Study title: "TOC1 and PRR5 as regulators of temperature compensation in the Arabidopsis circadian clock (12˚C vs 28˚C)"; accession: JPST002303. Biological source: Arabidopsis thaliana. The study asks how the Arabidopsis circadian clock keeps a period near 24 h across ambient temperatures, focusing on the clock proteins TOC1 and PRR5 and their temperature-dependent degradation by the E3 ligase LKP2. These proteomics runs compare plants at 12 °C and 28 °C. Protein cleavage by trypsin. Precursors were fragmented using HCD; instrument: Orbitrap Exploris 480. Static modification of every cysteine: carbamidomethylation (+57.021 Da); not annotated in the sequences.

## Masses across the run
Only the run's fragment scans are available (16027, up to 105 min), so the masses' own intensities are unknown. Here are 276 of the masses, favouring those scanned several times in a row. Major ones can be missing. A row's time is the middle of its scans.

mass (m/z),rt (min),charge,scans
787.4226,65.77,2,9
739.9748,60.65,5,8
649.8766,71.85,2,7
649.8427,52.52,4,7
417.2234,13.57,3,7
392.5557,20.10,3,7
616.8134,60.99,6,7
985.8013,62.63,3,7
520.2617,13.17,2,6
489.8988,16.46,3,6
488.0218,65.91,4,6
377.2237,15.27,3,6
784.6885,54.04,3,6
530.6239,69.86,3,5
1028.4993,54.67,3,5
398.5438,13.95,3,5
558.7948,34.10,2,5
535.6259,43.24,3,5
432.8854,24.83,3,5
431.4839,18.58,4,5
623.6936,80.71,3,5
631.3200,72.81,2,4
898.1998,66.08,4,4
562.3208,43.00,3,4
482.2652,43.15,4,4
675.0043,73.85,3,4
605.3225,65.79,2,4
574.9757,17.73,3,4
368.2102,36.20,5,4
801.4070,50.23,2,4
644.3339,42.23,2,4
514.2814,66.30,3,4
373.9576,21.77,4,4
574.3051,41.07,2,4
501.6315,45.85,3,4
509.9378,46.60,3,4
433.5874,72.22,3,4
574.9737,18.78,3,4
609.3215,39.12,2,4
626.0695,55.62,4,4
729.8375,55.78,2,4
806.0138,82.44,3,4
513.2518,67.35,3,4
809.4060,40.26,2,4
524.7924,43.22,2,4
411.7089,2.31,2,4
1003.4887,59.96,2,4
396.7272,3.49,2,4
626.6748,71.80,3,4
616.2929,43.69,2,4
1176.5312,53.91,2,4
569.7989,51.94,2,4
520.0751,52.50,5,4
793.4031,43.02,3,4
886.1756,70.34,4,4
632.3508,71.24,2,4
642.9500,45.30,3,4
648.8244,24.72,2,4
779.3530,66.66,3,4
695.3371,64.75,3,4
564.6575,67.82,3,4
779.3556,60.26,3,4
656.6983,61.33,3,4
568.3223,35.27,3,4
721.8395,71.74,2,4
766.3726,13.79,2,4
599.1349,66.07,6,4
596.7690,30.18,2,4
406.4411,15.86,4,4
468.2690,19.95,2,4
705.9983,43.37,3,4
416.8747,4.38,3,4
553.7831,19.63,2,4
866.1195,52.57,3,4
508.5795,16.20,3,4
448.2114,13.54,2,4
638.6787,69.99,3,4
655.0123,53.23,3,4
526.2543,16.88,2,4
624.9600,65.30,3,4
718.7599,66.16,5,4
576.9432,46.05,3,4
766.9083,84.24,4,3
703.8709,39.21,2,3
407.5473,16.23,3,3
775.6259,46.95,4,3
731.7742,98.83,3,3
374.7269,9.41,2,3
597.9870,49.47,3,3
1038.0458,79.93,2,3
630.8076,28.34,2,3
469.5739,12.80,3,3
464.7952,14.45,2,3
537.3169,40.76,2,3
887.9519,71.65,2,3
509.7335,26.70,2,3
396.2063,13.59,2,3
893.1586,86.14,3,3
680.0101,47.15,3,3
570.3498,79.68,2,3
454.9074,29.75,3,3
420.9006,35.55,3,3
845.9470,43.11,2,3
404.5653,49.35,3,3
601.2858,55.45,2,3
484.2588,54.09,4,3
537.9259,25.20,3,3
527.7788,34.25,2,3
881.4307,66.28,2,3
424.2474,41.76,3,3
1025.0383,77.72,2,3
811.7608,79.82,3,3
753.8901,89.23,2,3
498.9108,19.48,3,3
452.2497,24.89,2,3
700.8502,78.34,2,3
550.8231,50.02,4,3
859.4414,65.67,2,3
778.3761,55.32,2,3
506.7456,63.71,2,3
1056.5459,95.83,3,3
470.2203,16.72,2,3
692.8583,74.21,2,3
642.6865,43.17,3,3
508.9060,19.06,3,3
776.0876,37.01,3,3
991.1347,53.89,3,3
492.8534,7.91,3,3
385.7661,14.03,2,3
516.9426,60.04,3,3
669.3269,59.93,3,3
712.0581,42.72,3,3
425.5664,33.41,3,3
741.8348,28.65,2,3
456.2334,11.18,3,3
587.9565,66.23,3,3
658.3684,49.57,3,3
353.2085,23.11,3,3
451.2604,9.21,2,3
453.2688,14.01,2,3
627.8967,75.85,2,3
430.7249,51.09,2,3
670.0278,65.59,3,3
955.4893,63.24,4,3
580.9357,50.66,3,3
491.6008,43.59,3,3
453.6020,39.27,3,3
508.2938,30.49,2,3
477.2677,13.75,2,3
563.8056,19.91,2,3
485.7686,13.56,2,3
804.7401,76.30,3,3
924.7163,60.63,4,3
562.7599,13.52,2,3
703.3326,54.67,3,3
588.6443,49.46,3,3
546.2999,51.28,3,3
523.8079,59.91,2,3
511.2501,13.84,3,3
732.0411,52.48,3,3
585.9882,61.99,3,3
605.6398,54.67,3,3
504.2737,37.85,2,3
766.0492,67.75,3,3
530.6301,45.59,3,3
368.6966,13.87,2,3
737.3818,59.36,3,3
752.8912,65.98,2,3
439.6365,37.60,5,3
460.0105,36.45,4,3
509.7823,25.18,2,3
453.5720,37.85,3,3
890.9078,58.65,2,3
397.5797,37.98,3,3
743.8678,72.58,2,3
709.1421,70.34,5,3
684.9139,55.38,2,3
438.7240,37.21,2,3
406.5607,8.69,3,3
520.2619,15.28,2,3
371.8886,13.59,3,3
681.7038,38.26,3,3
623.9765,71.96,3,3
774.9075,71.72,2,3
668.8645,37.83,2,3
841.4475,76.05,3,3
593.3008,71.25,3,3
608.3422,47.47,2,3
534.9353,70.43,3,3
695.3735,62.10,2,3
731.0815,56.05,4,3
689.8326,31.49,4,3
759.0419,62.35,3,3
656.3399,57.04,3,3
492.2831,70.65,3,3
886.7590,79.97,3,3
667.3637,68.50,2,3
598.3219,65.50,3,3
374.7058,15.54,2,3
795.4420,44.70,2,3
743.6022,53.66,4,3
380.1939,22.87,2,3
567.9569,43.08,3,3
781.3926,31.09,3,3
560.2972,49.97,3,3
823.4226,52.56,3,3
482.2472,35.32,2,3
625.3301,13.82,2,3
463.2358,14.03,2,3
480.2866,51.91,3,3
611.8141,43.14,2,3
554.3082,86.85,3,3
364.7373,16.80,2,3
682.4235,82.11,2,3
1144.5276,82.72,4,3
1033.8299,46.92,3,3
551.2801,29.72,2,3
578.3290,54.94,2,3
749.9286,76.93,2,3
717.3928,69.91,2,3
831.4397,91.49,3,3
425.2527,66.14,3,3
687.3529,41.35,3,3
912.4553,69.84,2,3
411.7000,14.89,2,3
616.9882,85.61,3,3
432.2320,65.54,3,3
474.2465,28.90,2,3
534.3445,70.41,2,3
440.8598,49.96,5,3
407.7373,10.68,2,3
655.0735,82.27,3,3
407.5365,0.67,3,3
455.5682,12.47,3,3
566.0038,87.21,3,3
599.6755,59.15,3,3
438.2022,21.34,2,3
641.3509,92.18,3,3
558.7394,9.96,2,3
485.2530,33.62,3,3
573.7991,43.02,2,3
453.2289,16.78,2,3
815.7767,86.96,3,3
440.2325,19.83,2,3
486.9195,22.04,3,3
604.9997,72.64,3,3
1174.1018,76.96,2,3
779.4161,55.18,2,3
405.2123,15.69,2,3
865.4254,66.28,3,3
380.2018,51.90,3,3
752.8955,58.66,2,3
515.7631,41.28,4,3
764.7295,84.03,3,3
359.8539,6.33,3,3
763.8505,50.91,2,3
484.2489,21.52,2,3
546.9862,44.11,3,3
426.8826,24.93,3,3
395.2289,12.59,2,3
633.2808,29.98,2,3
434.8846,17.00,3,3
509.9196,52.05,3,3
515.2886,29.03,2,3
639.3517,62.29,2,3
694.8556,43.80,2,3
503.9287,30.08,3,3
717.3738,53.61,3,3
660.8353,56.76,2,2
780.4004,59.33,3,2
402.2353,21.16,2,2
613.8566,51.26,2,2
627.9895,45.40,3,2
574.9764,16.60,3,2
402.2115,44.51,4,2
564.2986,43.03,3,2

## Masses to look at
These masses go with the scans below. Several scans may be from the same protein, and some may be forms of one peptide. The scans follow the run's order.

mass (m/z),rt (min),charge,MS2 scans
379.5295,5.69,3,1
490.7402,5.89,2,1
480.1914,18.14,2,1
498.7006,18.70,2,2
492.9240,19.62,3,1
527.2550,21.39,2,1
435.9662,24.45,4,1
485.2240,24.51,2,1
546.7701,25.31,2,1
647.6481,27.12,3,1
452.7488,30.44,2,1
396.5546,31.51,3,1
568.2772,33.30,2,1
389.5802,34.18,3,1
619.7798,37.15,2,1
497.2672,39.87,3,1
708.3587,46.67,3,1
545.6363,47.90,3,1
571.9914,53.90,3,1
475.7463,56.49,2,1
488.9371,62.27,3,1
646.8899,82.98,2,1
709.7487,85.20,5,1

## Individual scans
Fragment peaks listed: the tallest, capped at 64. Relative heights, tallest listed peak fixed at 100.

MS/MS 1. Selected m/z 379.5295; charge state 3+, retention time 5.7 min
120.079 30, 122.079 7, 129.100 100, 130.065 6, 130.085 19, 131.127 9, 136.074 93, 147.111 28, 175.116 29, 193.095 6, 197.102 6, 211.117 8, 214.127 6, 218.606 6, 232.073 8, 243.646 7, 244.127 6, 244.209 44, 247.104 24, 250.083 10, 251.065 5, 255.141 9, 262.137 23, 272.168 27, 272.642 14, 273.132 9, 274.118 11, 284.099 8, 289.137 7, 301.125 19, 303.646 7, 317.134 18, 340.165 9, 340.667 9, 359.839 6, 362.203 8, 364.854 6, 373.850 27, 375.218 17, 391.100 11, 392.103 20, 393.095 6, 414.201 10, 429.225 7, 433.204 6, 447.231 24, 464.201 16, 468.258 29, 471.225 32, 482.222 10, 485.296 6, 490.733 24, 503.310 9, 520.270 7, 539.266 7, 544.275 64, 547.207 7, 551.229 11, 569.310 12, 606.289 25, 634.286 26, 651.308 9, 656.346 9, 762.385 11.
Ion assignments:
175.12 → y(1) +R
272.17 → y(2) +P
490.73 → y(8) 2+
317.13 → b(2) +RC
464.20 → b(3) +F
551.23 → b(4) +S
433.20 → b(7) 2+ +TGR
255.14 → y(2)-NH3
468.26 → y(4)-NH3
569.31 → y(5)-NH3
482.22 → y(8)-NH3 2+
289.14 → a(2)
373.85 → p-NH3 3+
120.08 → immonium F
Rank 1: RCFSTGRPR (almost certain)
From: Small ribosomal subunit protein uS14c (rps14, P56804)

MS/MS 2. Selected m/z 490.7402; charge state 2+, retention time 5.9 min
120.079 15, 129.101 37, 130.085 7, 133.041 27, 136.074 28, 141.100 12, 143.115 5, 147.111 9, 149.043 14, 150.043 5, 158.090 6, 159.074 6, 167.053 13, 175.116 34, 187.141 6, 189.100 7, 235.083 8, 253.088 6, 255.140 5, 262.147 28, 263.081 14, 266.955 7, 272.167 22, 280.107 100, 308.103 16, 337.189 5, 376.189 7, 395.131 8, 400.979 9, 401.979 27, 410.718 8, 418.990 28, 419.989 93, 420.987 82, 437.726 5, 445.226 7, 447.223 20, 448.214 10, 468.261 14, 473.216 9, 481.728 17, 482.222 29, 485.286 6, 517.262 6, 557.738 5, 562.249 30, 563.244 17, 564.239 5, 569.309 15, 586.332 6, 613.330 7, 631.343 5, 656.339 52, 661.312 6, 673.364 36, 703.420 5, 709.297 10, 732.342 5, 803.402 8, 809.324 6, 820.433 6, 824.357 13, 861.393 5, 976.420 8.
Compared with scan 1, the neutral mass is about 156.10 Da lighter. The peaks in common include that scan's y(1) and y(2). Shifted by that mass: that scan's b(3) to 308.10 (b(2) here), b(4) to 395.13 (b(3) here).
Ion assignments:
175.12 → y(1) +R
272.17 → y(2) +P
485.29 → y(4) +GR
586.33 → y(5) +T
673.36 → y(6) +S
337.19 → y(6) 2+
820.43 → y(7) +F
410.72 → y(7) 2+
308.10 → b(2) +CF
395.13 → b(3) +S
709.30 → b(6) +TGR
158.09 → y(1)-NH3
255.14 → y(2)-NH3
468.26 → y(4)-NH3
569.31 → y(5)-NH3
656.34 → y(6)-NH3
803.40 → y(7)-NH3
133.04 → a(1)
280.11 → a(2)
481.73 → p-H2O 2+
482.22 → p-NH3 2+
159.07 → internal TG
120.08 → immonium F
Rank 1: CFSTGRPR (almost certain)
From: Small ribosomal subunit protein uS14c (rps14, P56804)

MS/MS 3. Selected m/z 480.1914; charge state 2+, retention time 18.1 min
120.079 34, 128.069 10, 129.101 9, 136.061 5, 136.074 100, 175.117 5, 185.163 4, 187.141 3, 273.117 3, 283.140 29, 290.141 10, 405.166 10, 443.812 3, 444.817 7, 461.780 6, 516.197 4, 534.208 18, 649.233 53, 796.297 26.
Ion assignments:
290.14 → y(2) +RD
405.17 → y(3) +D
534.21 → y(4) +E
649.23 → y(5) +D
796.30 → y(6) +F
273.12 → y(2)-NH3
516.20 → y(4)-H2O
283.14 → a(2)
120.08 → immonium F
136.07 → immonium Y
Rank 1: YFDEDRD (almost certain)
From: Excitatory amino acid transporter (At4g20150, Q94AL6)

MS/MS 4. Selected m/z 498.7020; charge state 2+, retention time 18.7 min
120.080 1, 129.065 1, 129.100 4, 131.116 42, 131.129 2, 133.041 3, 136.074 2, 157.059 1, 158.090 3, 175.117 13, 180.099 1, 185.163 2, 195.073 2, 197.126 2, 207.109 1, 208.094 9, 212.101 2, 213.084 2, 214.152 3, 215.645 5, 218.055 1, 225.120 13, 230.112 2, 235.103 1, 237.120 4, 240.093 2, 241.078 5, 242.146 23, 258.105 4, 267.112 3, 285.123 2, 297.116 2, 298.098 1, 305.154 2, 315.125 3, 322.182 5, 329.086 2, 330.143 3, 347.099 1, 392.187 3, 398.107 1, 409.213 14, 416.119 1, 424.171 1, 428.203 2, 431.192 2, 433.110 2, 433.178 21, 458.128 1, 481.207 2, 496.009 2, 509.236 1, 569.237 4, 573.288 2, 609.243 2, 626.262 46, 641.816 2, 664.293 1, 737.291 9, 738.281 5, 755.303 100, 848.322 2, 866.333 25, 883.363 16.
Ion assignments: none
Rank 1: no peptide assigned

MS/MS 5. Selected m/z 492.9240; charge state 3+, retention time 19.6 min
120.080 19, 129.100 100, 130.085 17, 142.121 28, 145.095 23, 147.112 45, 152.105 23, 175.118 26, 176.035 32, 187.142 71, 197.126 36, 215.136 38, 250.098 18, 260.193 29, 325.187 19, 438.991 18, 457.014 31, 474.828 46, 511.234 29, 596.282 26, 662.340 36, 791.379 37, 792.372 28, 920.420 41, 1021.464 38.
Ion assignments:
147.11 → y(1) +K
662.34 → y(6)
791.38 → y(7) +E
920.42 → y(8) +E
1021.46 → y(9) +T
511.23 → y(9) 2+
596.28 → y(11) 2+ +GL
215.14 → b(2) +LT
129.10 → y(1)-H2O
130.09 → y(1)-NH3
197.13 → b(2)-H2O
325.19 → b(4)-H2O
187.14 → a(2)
Rank 1: LTAGLTEEDAKNSK (highly likely)
From: ATP synthase small subunit 6-A, mitochondrial (ATP6, P0DO44)

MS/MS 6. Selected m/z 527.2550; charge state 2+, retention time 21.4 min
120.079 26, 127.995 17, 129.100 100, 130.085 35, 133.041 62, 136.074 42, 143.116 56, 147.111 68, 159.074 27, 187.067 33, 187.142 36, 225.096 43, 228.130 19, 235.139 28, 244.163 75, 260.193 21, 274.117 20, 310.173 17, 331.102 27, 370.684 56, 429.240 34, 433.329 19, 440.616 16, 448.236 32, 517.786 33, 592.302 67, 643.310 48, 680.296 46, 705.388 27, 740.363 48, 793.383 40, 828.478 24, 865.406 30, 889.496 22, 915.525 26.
Ion assignments:
147.11 → y(1) +K
244.16 → y(2) +P
429.24 → y(5) +GGA
592.30 → y(6) +Y
705.39 → y(7) +I
865.41 → y(8) +C
129.10 → y(1)-H2O
130.09 → y(1)-NH3
331.10 → b(3)-H2O
133.04 → immonium C(cam)
136.07 → immonium Y
Rank 1: STCIYGGAPK (highly likely)
From: DEAD-box ATP-dependent RNA helicase 30 (RH30, Q8W4R3)

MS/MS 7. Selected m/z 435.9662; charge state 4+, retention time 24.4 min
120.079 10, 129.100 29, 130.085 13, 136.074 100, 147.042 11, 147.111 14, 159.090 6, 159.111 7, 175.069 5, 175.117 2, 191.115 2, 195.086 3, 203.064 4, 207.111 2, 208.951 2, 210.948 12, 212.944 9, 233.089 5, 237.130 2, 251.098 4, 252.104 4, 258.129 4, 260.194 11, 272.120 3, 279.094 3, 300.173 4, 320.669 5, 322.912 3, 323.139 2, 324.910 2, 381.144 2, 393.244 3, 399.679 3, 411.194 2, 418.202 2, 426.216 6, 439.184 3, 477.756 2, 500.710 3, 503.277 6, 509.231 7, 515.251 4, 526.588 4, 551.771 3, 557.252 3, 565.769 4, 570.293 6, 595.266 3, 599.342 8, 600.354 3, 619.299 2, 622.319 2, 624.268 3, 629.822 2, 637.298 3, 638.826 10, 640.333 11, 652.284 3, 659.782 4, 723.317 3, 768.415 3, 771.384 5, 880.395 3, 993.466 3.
Ion assignments:
147.11 → y(1) +K
260.19 → y(2) +L
503.28 → y(4) +NE
640.33 → y(5) +H
320.67 → y(5) 2+
768.42 → y(6) +K
477.76 → y(7) 2+ +W
570.29 → y(9) 2+ +GQ
638.83 → y(10) 2+ +H
426.22 → y(10) 3+
526.59 → y(13) 3+ +DSV
279.09 → b(2) +YD
129.10 → y(1)-H2O
130.09 → y(1)-NH3
622.32 → y(5)-H2O
629.82 → y(10)-H2O 2+
251.10 → a(2)
175.07 → internal DS-CO
195.09 → internal HG
203.06 → internal DS
237.13 → internal VH
252.10 → internal HN
323.14 → internal HGQ
381.14 → internal HNE
136.07 → immonium Y
159.09 → immonium W
Rank 1: YDSVHGQWKHNELK (almost certain)
From: Glyceraldehyde-3-phosphate dehydrogenase GAPC1, cytosolic (GAPC1, P25858)

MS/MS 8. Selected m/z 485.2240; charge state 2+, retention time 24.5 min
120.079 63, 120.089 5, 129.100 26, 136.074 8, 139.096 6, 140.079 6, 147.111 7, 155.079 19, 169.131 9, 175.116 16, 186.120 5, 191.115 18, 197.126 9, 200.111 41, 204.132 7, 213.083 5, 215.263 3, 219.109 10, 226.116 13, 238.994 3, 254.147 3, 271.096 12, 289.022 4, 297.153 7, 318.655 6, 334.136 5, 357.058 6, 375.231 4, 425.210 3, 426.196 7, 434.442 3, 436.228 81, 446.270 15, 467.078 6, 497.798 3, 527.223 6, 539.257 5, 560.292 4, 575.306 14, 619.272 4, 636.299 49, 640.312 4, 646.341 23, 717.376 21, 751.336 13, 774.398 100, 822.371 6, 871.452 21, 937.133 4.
Ion assignments:
175.12 → y(1) +R
425.21 → y(3) +SY
539.26 → y(4) +N
636.30 → y(5) +P
318.66 → y(5) 2+
751.34 → y(6) +D
822.37 → y(7) +A
219.11 → b(2) +FA
334.14 → b(3) +D
619.27 → y(5)-NH3
527.22 → b(5)-H2O
191.12 → a(2)
120.08 → immonium F
136.07 → immonium Y
Rank 1: FADPNSYR (almost certain)
From: DEAD-box ATP-dependent RNA helicase 30 (RH30, Q8W4R3)
Further peaks fit a co-eluting peptide: VPGAAEASIR [z=2] - b(2) 197.13, b(3) 254.15, y(3) 375.23, y(4) 446.27, y(5) 575.31, y(6) 646.34, y(7) 717.38, y(8) 774.40, y(9) 871.45

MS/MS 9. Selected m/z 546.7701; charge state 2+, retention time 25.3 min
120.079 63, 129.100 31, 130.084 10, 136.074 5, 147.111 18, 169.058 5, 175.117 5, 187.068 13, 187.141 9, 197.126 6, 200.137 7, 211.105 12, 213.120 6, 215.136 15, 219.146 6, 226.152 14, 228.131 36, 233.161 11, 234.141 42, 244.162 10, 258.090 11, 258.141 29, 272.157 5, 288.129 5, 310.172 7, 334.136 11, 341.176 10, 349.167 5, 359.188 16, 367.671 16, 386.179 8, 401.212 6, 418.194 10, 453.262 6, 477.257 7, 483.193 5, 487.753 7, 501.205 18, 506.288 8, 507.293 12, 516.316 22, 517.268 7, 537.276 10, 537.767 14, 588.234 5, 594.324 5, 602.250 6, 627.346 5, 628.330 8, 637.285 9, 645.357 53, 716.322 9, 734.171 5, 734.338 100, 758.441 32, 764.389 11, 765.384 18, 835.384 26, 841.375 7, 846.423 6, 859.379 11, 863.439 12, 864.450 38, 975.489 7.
Ion assignments:
147.11 → y(1) +K
734.34 → y(6)
367.67 → y(6) 2+
835.38 → y(7) +T
418.19 → y(7) 2+
258.14 → b(3) +GLS
359.19 → b(4) +T
129.10 → y(1)-H2O
130.08 → y(1)-NH3
716.32 → y(6)-H2O
341.18 → b(4)-H2O
Rank 1: GLSTVVCDNK (about even)
From: Endonuclease or glycosyl hydrolase with C2H2-type zinc finger domain-containing protein (MAF19.19, A0A1P8BCJ7), if the peptide is right

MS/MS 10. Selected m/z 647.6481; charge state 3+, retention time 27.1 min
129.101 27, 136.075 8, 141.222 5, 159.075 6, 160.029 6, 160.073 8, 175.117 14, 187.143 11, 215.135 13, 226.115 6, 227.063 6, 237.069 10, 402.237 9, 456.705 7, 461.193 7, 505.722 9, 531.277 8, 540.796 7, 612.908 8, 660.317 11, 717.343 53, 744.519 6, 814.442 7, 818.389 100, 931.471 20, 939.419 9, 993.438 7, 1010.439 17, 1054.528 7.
Ion assignments:
175.12 → y(1) +R
402.24 → y(3) +VQ
531.28 → y(4) +E
660.32 → y(5) +E
717.34 → y(6) +G
818.39 → y(7) +T
931.47 → y(8) +I
1010.44 → b(10)
505.72 → b(10) 2+
159.08 → internal TG
187.14 → internal IT-CO
215.14 → internal IT
136.08 → immonium Y
Rank 1: GSNKYSSTNAITGEEVQR (highly likely)
From: 2-isopropylmalate synthase 1, chloroplastic (IPMS1, Q9LPR4)

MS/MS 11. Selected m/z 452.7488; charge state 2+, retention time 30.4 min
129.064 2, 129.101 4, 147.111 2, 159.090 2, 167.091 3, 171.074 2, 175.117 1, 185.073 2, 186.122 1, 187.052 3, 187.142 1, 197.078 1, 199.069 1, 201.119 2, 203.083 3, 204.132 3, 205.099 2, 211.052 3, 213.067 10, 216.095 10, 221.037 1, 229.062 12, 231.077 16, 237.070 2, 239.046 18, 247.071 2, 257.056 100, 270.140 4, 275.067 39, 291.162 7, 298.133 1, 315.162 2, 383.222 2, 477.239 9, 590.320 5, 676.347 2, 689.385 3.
Ion assignments:
147.11 → y(1) +K
204.13 → y(2) +G
291.16 → y(3) +S
477.24 → y(4) +W
590.32 → y(5) +I
689.39 → y(6) +V
216.10 → b(2) +TN
315.16 → b(3) +V
129.10 → y(1)-H2O
186.12 → y(2)-H2O
199.07 → b(2)-NH3
298.13 → b(3)-NH3
159.09 → immonium W
Rank 1: TNVIWSGK (almost certain)
From: Phosphoserine aminotransferase 1, chloroplastic (PSAT1, Q96255)

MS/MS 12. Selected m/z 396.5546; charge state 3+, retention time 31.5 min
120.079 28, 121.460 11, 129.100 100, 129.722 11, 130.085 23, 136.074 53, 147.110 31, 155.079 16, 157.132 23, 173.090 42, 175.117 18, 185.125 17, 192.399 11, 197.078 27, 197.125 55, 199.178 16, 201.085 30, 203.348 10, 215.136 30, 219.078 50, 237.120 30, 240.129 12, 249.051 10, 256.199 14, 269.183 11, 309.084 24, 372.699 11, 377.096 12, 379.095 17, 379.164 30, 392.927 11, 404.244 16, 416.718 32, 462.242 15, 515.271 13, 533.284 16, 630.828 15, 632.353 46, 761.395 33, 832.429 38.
Ion assignments:
147.11 → y(1) +K
404.24 → y(3) +KE
533.28 → y(4) +E
632.35 → y(5) +V
761.40 → y(6) +E
832.43 → y(7) +A
416.72 → y(7) 2+
129.10 → y(1)-H2O
130.09 → y(1)-NH3
515.27 → y(4)-H2O
215.14 → a(2)
Rank 1: ELIAEVEKEK (almost certain)
From: S5 DRBM domain-containing protein (At1g64880, A0A178WD24)

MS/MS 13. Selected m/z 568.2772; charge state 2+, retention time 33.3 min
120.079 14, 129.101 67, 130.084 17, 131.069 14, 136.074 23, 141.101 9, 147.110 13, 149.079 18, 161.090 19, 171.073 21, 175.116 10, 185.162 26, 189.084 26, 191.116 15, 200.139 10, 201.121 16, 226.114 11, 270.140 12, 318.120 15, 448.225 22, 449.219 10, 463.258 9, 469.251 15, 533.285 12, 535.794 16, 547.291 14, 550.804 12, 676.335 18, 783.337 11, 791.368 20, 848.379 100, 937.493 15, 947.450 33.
Ion assignments:
175.12 → y(1) +R
448.23 → y(3) +LC
547.29 → y(4) +V
676.34 → y(5) +E
791.37 → y(6) +D
848.38 → y(7) +G
947.45 → y(8) +V
189.08 → b(2) +ST
318.12 → y(2)-NH3
171.07 → b(2)-H2O
270.14 → b(3)-H2O
161.09 → a(2)
201.12 → internal TV
Rank 1: STVGDEVLCR (almost certain)
From: Threonine dehydratase biosynthetic, chloroplastic (OMR1, Q9ZSS6)

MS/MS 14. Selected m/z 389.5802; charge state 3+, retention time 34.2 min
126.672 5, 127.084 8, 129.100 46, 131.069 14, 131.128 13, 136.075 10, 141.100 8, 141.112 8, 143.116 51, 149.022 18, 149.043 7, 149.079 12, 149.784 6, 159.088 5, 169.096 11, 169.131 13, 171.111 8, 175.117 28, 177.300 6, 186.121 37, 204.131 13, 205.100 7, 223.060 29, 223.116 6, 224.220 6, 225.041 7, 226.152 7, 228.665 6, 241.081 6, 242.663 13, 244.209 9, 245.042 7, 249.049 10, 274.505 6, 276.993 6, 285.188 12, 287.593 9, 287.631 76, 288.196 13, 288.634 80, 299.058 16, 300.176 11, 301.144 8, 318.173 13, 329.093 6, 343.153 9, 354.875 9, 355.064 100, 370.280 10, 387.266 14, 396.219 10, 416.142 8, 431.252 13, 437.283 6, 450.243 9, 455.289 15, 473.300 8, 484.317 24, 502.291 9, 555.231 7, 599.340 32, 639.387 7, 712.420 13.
Ion assignments:
204.13 → y(2) +GK
318.17 → y(3) +N
431.25 → y(4) +L
502.29 → y(5) +A
599.34 → y(6) +P
300.18 → y(6) 2+
712.42 → y(7) +L
171.11 → b(2) +AV
455.29 → b(5) +GKV
129.10 → y(1)-H2O
186.12 → y(2)-H2O
301.14 → y(3)-NH3
437.28 → b(5)-H2O
143.12 → a(2)
Rank 1: AVGKVLPALNGK (almost certain)
From: Glyceraldehyde-3-phosphate dehydrogenase GAPC1, cytosolic (GAPC1, P25858)

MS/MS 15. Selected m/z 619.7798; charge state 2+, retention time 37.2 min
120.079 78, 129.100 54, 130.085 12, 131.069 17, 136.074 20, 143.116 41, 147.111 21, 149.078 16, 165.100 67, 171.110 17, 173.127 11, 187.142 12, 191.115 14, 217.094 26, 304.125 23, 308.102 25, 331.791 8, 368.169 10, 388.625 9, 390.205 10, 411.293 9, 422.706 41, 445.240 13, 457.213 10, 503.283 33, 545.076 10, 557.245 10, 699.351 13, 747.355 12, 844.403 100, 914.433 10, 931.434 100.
Ion assignments:
390.21 → y(3) +TNR
503.28 → y(4) +L
747.36 → y(6) +ED
844.40 → y(7) +P
422.71 → y(7) 2+
931.43 → y(8) +S
308.10 → b(2) +FC
457.21 → y(8)-H2O 2+
120.08 → immonium F
Rank 1: FCSPEDLTNR (highly likely)
From: Nucleic acid-binding, OB-fold-like protein (At2g40660, Q93VB0)

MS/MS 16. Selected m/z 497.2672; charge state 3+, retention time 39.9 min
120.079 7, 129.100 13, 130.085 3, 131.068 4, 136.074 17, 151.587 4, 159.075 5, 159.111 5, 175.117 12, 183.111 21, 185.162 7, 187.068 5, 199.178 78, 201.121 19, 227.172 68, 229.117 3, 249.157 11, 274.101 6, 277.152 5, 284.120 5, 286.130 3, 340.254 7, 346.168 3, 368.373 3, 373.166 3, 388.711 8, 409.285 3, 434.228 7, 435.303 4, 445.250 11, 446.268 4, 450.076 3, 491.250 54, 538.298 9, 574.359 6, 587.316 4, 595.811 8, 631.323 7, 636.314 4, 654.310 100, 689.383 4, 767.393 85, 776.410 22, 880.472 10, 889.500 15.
Ion assignments:
175.12 → y(1) +R
446.27 → y(4) +SAL
574.36 → y(5) +K
689.38 → y(6) +D
776.41 → y(7) +S
388.71 → y(7) 2+
889.50 → y(8) +L
445.25 → y(8) 2+
538.30 → y(10) 2+ +SV
595.81 → y(11) 2+ +D
631.32 → y(12) 2+ +A
229.12 → b(2) +EV
587.32 → y(11)-NH3 2+
201.12 → a(2)
491.25 → p-H2O 3+
Rank 1: EVADSVLSDKSALR (almost certain)
From: PsbP domain-containing protein 5, chloroplastic (PPD5, P82715)

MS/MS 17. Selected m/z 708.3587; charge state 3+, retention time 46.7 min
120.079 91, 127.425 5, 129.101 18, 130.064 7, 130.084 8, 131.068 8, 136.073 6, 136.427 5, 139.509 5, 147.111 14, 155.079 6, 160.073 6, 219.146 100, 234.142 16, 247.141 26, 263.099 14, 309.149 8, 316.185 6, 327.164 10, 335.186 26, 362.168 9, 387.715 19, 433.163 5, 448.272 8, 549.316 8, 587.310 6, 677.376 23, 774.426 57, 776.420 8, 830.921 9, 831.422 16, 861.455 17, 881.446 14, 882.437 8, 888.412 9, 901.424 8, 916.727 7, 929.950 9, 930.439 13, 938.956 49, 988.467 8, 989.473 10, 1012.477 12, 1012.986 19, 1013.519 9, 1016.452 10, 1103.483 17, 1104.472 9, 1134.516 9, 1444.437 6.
Ion assignments:
147.11 → y(1) +K
234.14 → y(2) +S
335.19 → y(3) +T
448.27 → y(4) +L
549.32 → y(5) +T
677.38 → y(7) +GA
774.43 → y(8) +P
387.72 → y(8) 2+
861.46 → y(9) +S
830.92 → y(16) 2+
881.45 → y(17) 2+ +T
938.96 → y(18) 2+ +D
1012.48 → y(19) 2+ +F
247.14 → b(2) +VF
362.17 → b(3) +D
1134.52 → b(10)
129.10 → y(1)-H2O
130.08 → y(1)-NH3
929.95 → y(18)-H2O 2+
930.44 → y(18)-NH3 2+
988.47 → b(9)-NH3
219.15 → a(2)
155.08 → internal PG
263.10 → internal FD
316.19 → internal TTL
327.16 → internal PGAT
120.08 → immonium F
831.42 → y(16) 2+ 13C
989.47 → b(9)-NH3 13C
1012.99 → y(19) 2+ 13C
Rank 1: VFDTTLRDGEQSPGATLTSK (almost certain)
From: 2-isopropylmalate synthase 1, chloroplastic (IPMS1, Q9LPR4)

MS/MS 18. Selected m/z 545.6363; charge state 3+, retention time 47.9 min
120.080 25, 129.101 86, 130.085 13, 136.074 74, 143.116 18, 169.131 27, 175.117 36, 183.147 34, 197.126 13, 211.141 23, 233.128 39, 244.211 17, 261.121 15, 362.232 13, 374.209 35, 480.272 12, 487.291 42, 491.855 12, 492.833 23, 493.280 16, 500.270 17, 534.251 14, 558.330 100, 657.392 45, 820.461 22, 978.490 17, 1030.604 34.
Ion assignments:
175.12 → y(1) +R
374.21 → y(3) +AQ
487.29 → y(4) +I
558.33 → y(5) +A
657.39 → y(6) +V
820.46 → y(7) +Y
1030.60 → y(9) +PL
261.12 → b(2) +M[Oxidation]I
978.49 → b(8)
197.13 → b(2)-CH4SO
233.13 → a(2)
183.15 → internal PL-CO
211.14 → internal PL
136.07 → immonium Y
Rank 1: M[Oxidation]IESKPLYVAIAQR (almost certain)
From: Polyadenylate-binding protein 2 (PAB2, P42731)

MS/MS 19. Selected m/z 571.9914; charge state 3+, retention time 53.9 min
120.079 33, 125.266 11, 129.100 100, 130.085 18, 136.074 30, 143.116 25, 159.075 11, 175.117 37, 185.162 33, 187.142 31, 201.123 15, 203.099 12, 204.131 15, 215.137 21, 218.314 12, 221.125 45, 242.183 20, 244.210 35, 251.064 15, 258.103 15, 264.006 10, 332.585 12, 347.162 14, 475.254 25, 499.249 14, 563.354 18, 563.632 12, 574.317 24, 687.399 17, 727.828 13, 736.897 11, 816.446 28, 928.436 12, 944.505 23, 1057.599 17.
Ion assignments:
175.12 → y(1) +R
347.16 → y(3) +GD
475.25 → y(4) +K
574.32 → y(5) +V
687.40 → y(6) +L
816.45 → y(7) +E
944.51 → y(8) +Q
1057.60 → y(9) +L
242.18 → b(2) +KL
Rank 1: KLSAQELQELVKGDR (highly likely)
From: Thioredoxin-like protein CITRX, chloroplastic (CITRX, Q9M7X9)

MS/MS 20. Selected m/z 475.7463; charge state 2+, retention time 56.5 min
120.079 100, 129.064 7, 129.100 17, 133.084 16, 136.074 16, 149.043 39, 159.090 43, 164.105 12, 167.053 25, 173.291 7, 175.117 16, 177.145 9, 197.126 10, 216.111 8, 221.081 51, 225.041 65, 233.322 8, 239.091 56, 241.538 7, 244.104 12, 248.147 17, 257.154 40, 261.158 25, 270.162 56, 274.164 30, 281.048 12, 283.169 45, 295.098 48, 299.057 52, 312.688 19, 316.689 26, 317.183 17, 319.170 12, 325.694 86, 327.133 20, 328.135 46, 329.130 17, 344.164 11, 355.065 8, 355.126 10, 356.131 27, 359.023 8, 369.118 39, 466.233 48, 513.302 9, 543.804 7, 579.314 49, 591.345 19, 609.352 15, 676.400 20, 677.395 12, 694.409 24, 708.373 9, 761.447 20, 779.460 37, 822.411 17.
Ion assignments:
175.12 → y(1) +R
319.17 → y(3) +GS
466.23 → y(4) +F
579.31 → y(5) +L
822.41 → y(7) +GW
129.06 → b(2) +GA
120.08 → immonium F
159.09 → immonium W
Rank 1: GAGWLFGSR (almost certain)
From: Phytochrome-associated serine/threonine-protein phosphatase 1 (FYPP1, Q9SX52) (or a close relative)

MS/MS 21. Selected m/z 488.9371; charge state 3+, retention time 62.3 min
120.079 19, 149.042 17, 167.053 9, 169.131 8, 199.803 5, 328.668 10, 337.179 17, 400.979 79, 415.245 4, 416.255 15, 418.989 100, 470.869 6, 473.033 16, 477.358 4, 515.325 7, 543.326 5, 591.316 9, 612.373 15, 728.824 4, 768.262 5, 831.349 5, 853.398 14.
Ion assignments:
416.26 → y(3) +IQR
515.33 → y(4) +V
612.37 → y(5) +P
591.32 → b(5)
120.08 → immonium F
Rank 1: RLFSSFDPVIQR (highly likely)
From: CLIP-associated protein (CLASP, Q8RWY6)

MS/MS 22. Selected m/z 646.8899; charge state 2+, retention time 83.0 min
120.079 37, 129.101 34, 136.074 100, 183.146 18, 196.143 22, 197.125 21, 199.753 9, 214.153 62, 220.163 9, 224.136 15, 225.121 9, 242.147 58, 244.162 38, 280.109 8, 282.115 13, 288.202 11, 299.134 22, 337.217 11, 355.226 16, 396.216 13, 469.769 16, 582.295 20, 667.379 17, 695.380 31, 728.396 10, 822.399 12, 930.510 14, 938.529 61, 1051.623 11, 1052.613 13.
Ion assignments:
244.16 → y(2) +PK
728.40 → y(6)
938.53 → y(8) +PL
469.77 → y(8) 2+
1051.62 → y(9) +I
242.15 → b(2) +QI
355.23 → b(3) +I
129.10 → y(1)-H2O
224.14 → b(2)-H2O
225.12 → b(2)-NH3
337.22 → b(3)-H2O
214.15 → a(2)
396.22 → internal PLGQ
582.30 → internal PLGQW
695.38 → internal PLGQWL
Rank 1: QIIPLGQWLPK (highly likely)
From: Gamma carbonic anhydrase-like 1, mitochondrial (GAMMACAL1, Q9FMV1) (or a close relative)

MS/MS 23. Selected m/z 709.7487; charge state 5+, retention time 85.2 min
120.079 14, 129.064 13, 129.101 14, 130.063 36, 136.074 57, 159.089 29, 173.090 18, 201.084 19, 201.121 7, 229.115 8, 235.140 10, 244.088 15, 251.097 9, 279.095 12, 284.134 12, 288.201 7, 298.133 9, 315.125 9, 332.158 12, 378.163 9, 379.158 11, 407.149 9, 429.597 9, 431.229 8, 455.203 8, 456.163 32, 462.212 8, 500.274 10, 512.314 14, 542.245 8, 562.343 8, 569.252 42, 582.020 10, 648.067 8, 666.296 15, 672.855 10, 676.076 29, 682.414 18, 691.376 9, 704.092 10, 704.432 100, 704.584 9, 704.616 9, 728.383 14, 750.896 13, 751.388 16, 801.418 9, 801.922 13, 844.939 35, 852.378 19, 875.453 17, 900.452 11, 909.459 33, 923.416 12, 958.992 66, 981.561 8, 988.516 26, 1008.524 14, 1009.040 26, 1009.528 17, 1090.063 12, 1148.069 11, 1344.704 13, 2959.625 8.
Ion assignments:
981.56 → y(9)
1344.70 → y(12) +FTD
672.86 → y(12) 2+
750.90 → y(14) 2+ +GV
801.42 → y(15) 2+ +T
844.94 → y(16) 2+ +S
909.46 → y(17) 2+ +E
958.99 → y(18) 2+ +V
1008.52 → y(19) 2+ +V
1090.06 → y(20) 2+ +Y
456.16 → b(4)
569.25 → b(5) +I
666.30 → b(6) +P
852.38 → b(7) +W
923.42 → b(8) +A
129.10 → y(1)-H2O
900.45 → y(17)-H2O 2+
244.09 → internal GAD
315.13 → internal AGAD
378.16 → internal DYV
407.15 → internal GADY
455.20 → internal PEDI
120.08 → immonium F
136.07 → immonium Y
159.09 → immonium W
801.92 → y(15) 2+ 13C
Rank 1: NPEDIPWAEAGADYVVESTGVFTDKDKAAAHLK (highly likely)
From: Glyceraldehyde-3-phosphate dehydrogenase GAPC1, cytosolic (GAPC1, P25858)

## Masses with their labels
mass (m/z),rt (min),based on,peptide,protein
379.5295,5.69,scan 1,RCFSTGRPR,rps14
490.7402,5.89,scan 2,CFSTGRPR,rps14
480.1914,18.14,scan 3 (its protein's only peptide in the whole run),YFDEDRD,Excitatory amino acid transporter (Q94AL6) (rests on one peptide)
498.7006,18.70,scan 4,unassigned,-
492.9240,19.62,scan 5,LTAGLTEEDAKNSK,ATP6
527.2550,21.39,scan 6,STCIYGGAPK,RH30
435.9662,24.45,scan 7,YDSVHGQWKHNELK,GAPC1
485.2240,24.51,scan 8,FADPNSYR,RH30
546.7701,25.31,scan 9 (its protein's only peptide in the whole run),GLSTVVCDNK (uncertain),"MAF19.19, if the peptide is right (rests on one peptide)"
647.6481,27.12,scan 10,GSNKYSSTNAITGEEVQR,IPMS1
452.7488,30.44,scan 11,TNVIWSGK,PSAT1
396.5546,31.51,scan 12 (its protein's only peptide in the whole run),ELIAEVEKEK,S5 DRBM domain-containing protein (A0A178WD24) (rests on one peptide)
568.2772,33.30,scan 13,STVGDEVLCR,OMR1
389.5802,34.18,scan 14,AVGKVLPALNGK,GAPC1
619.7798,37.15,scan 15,FCSPEDLTNR,"Nucleic acid-binding, OB-fold-like protein (Q93VB0)"
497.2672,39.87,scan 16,EVADSVLSDKSALR,PPD5
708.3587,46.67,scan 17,VFDTTLRDGEQSPGATLTSK,IPMS1
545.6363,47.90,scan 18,M[Oxidation]IESKPLYVAIAQR,PAB2
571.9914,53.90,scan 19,KLSAQELQELVKGDR,CITRX
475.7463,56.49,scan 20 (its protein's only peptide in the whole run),GAGWLFGSR,FYPP1 (or a close relative) (rests on one peptide)
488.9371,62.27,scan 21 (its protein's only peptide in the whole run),RLFSSFDPVIQR,CLASP (rests on one peptide)
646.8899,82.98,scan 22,QIIPLGQWLPK,GAMMACAL1 (or a close relative)
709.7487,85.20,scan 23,NPEDIPWAEAGADYVVESTGVFTDKDKAAAHLK,GAPC1

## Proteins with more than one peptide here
- Scans 1 and 2: 2 peptides of Small ribosomal subunit protein uS14c (rps14, P56804). These scans cover residues 62-70 of its 100 residues.
- Scans 6 and 8: 2 peptides of DEAD-box ATP-dependent RNA helicase 30 (RH30, Q8W4R3). These scans cover residues 8-15 and 269-278 of its 591 residues.
- Scans 7, 14 and 23: 3 peptides of Glyceraldehyde-3-phosphate dehydrogenase GAPC1, cytosolic (GAPC1, P25858). These scans cover residues 51-64, 85-117 and 220-231 of its 338 residues.
- Scans 10 and 17: 2 peptides of 2-isopropylmalate synthase 1, chloroplastic (IPMS1, Q9LPR4). These scans cover residues 91-110 and 568-585 of its 631 residues.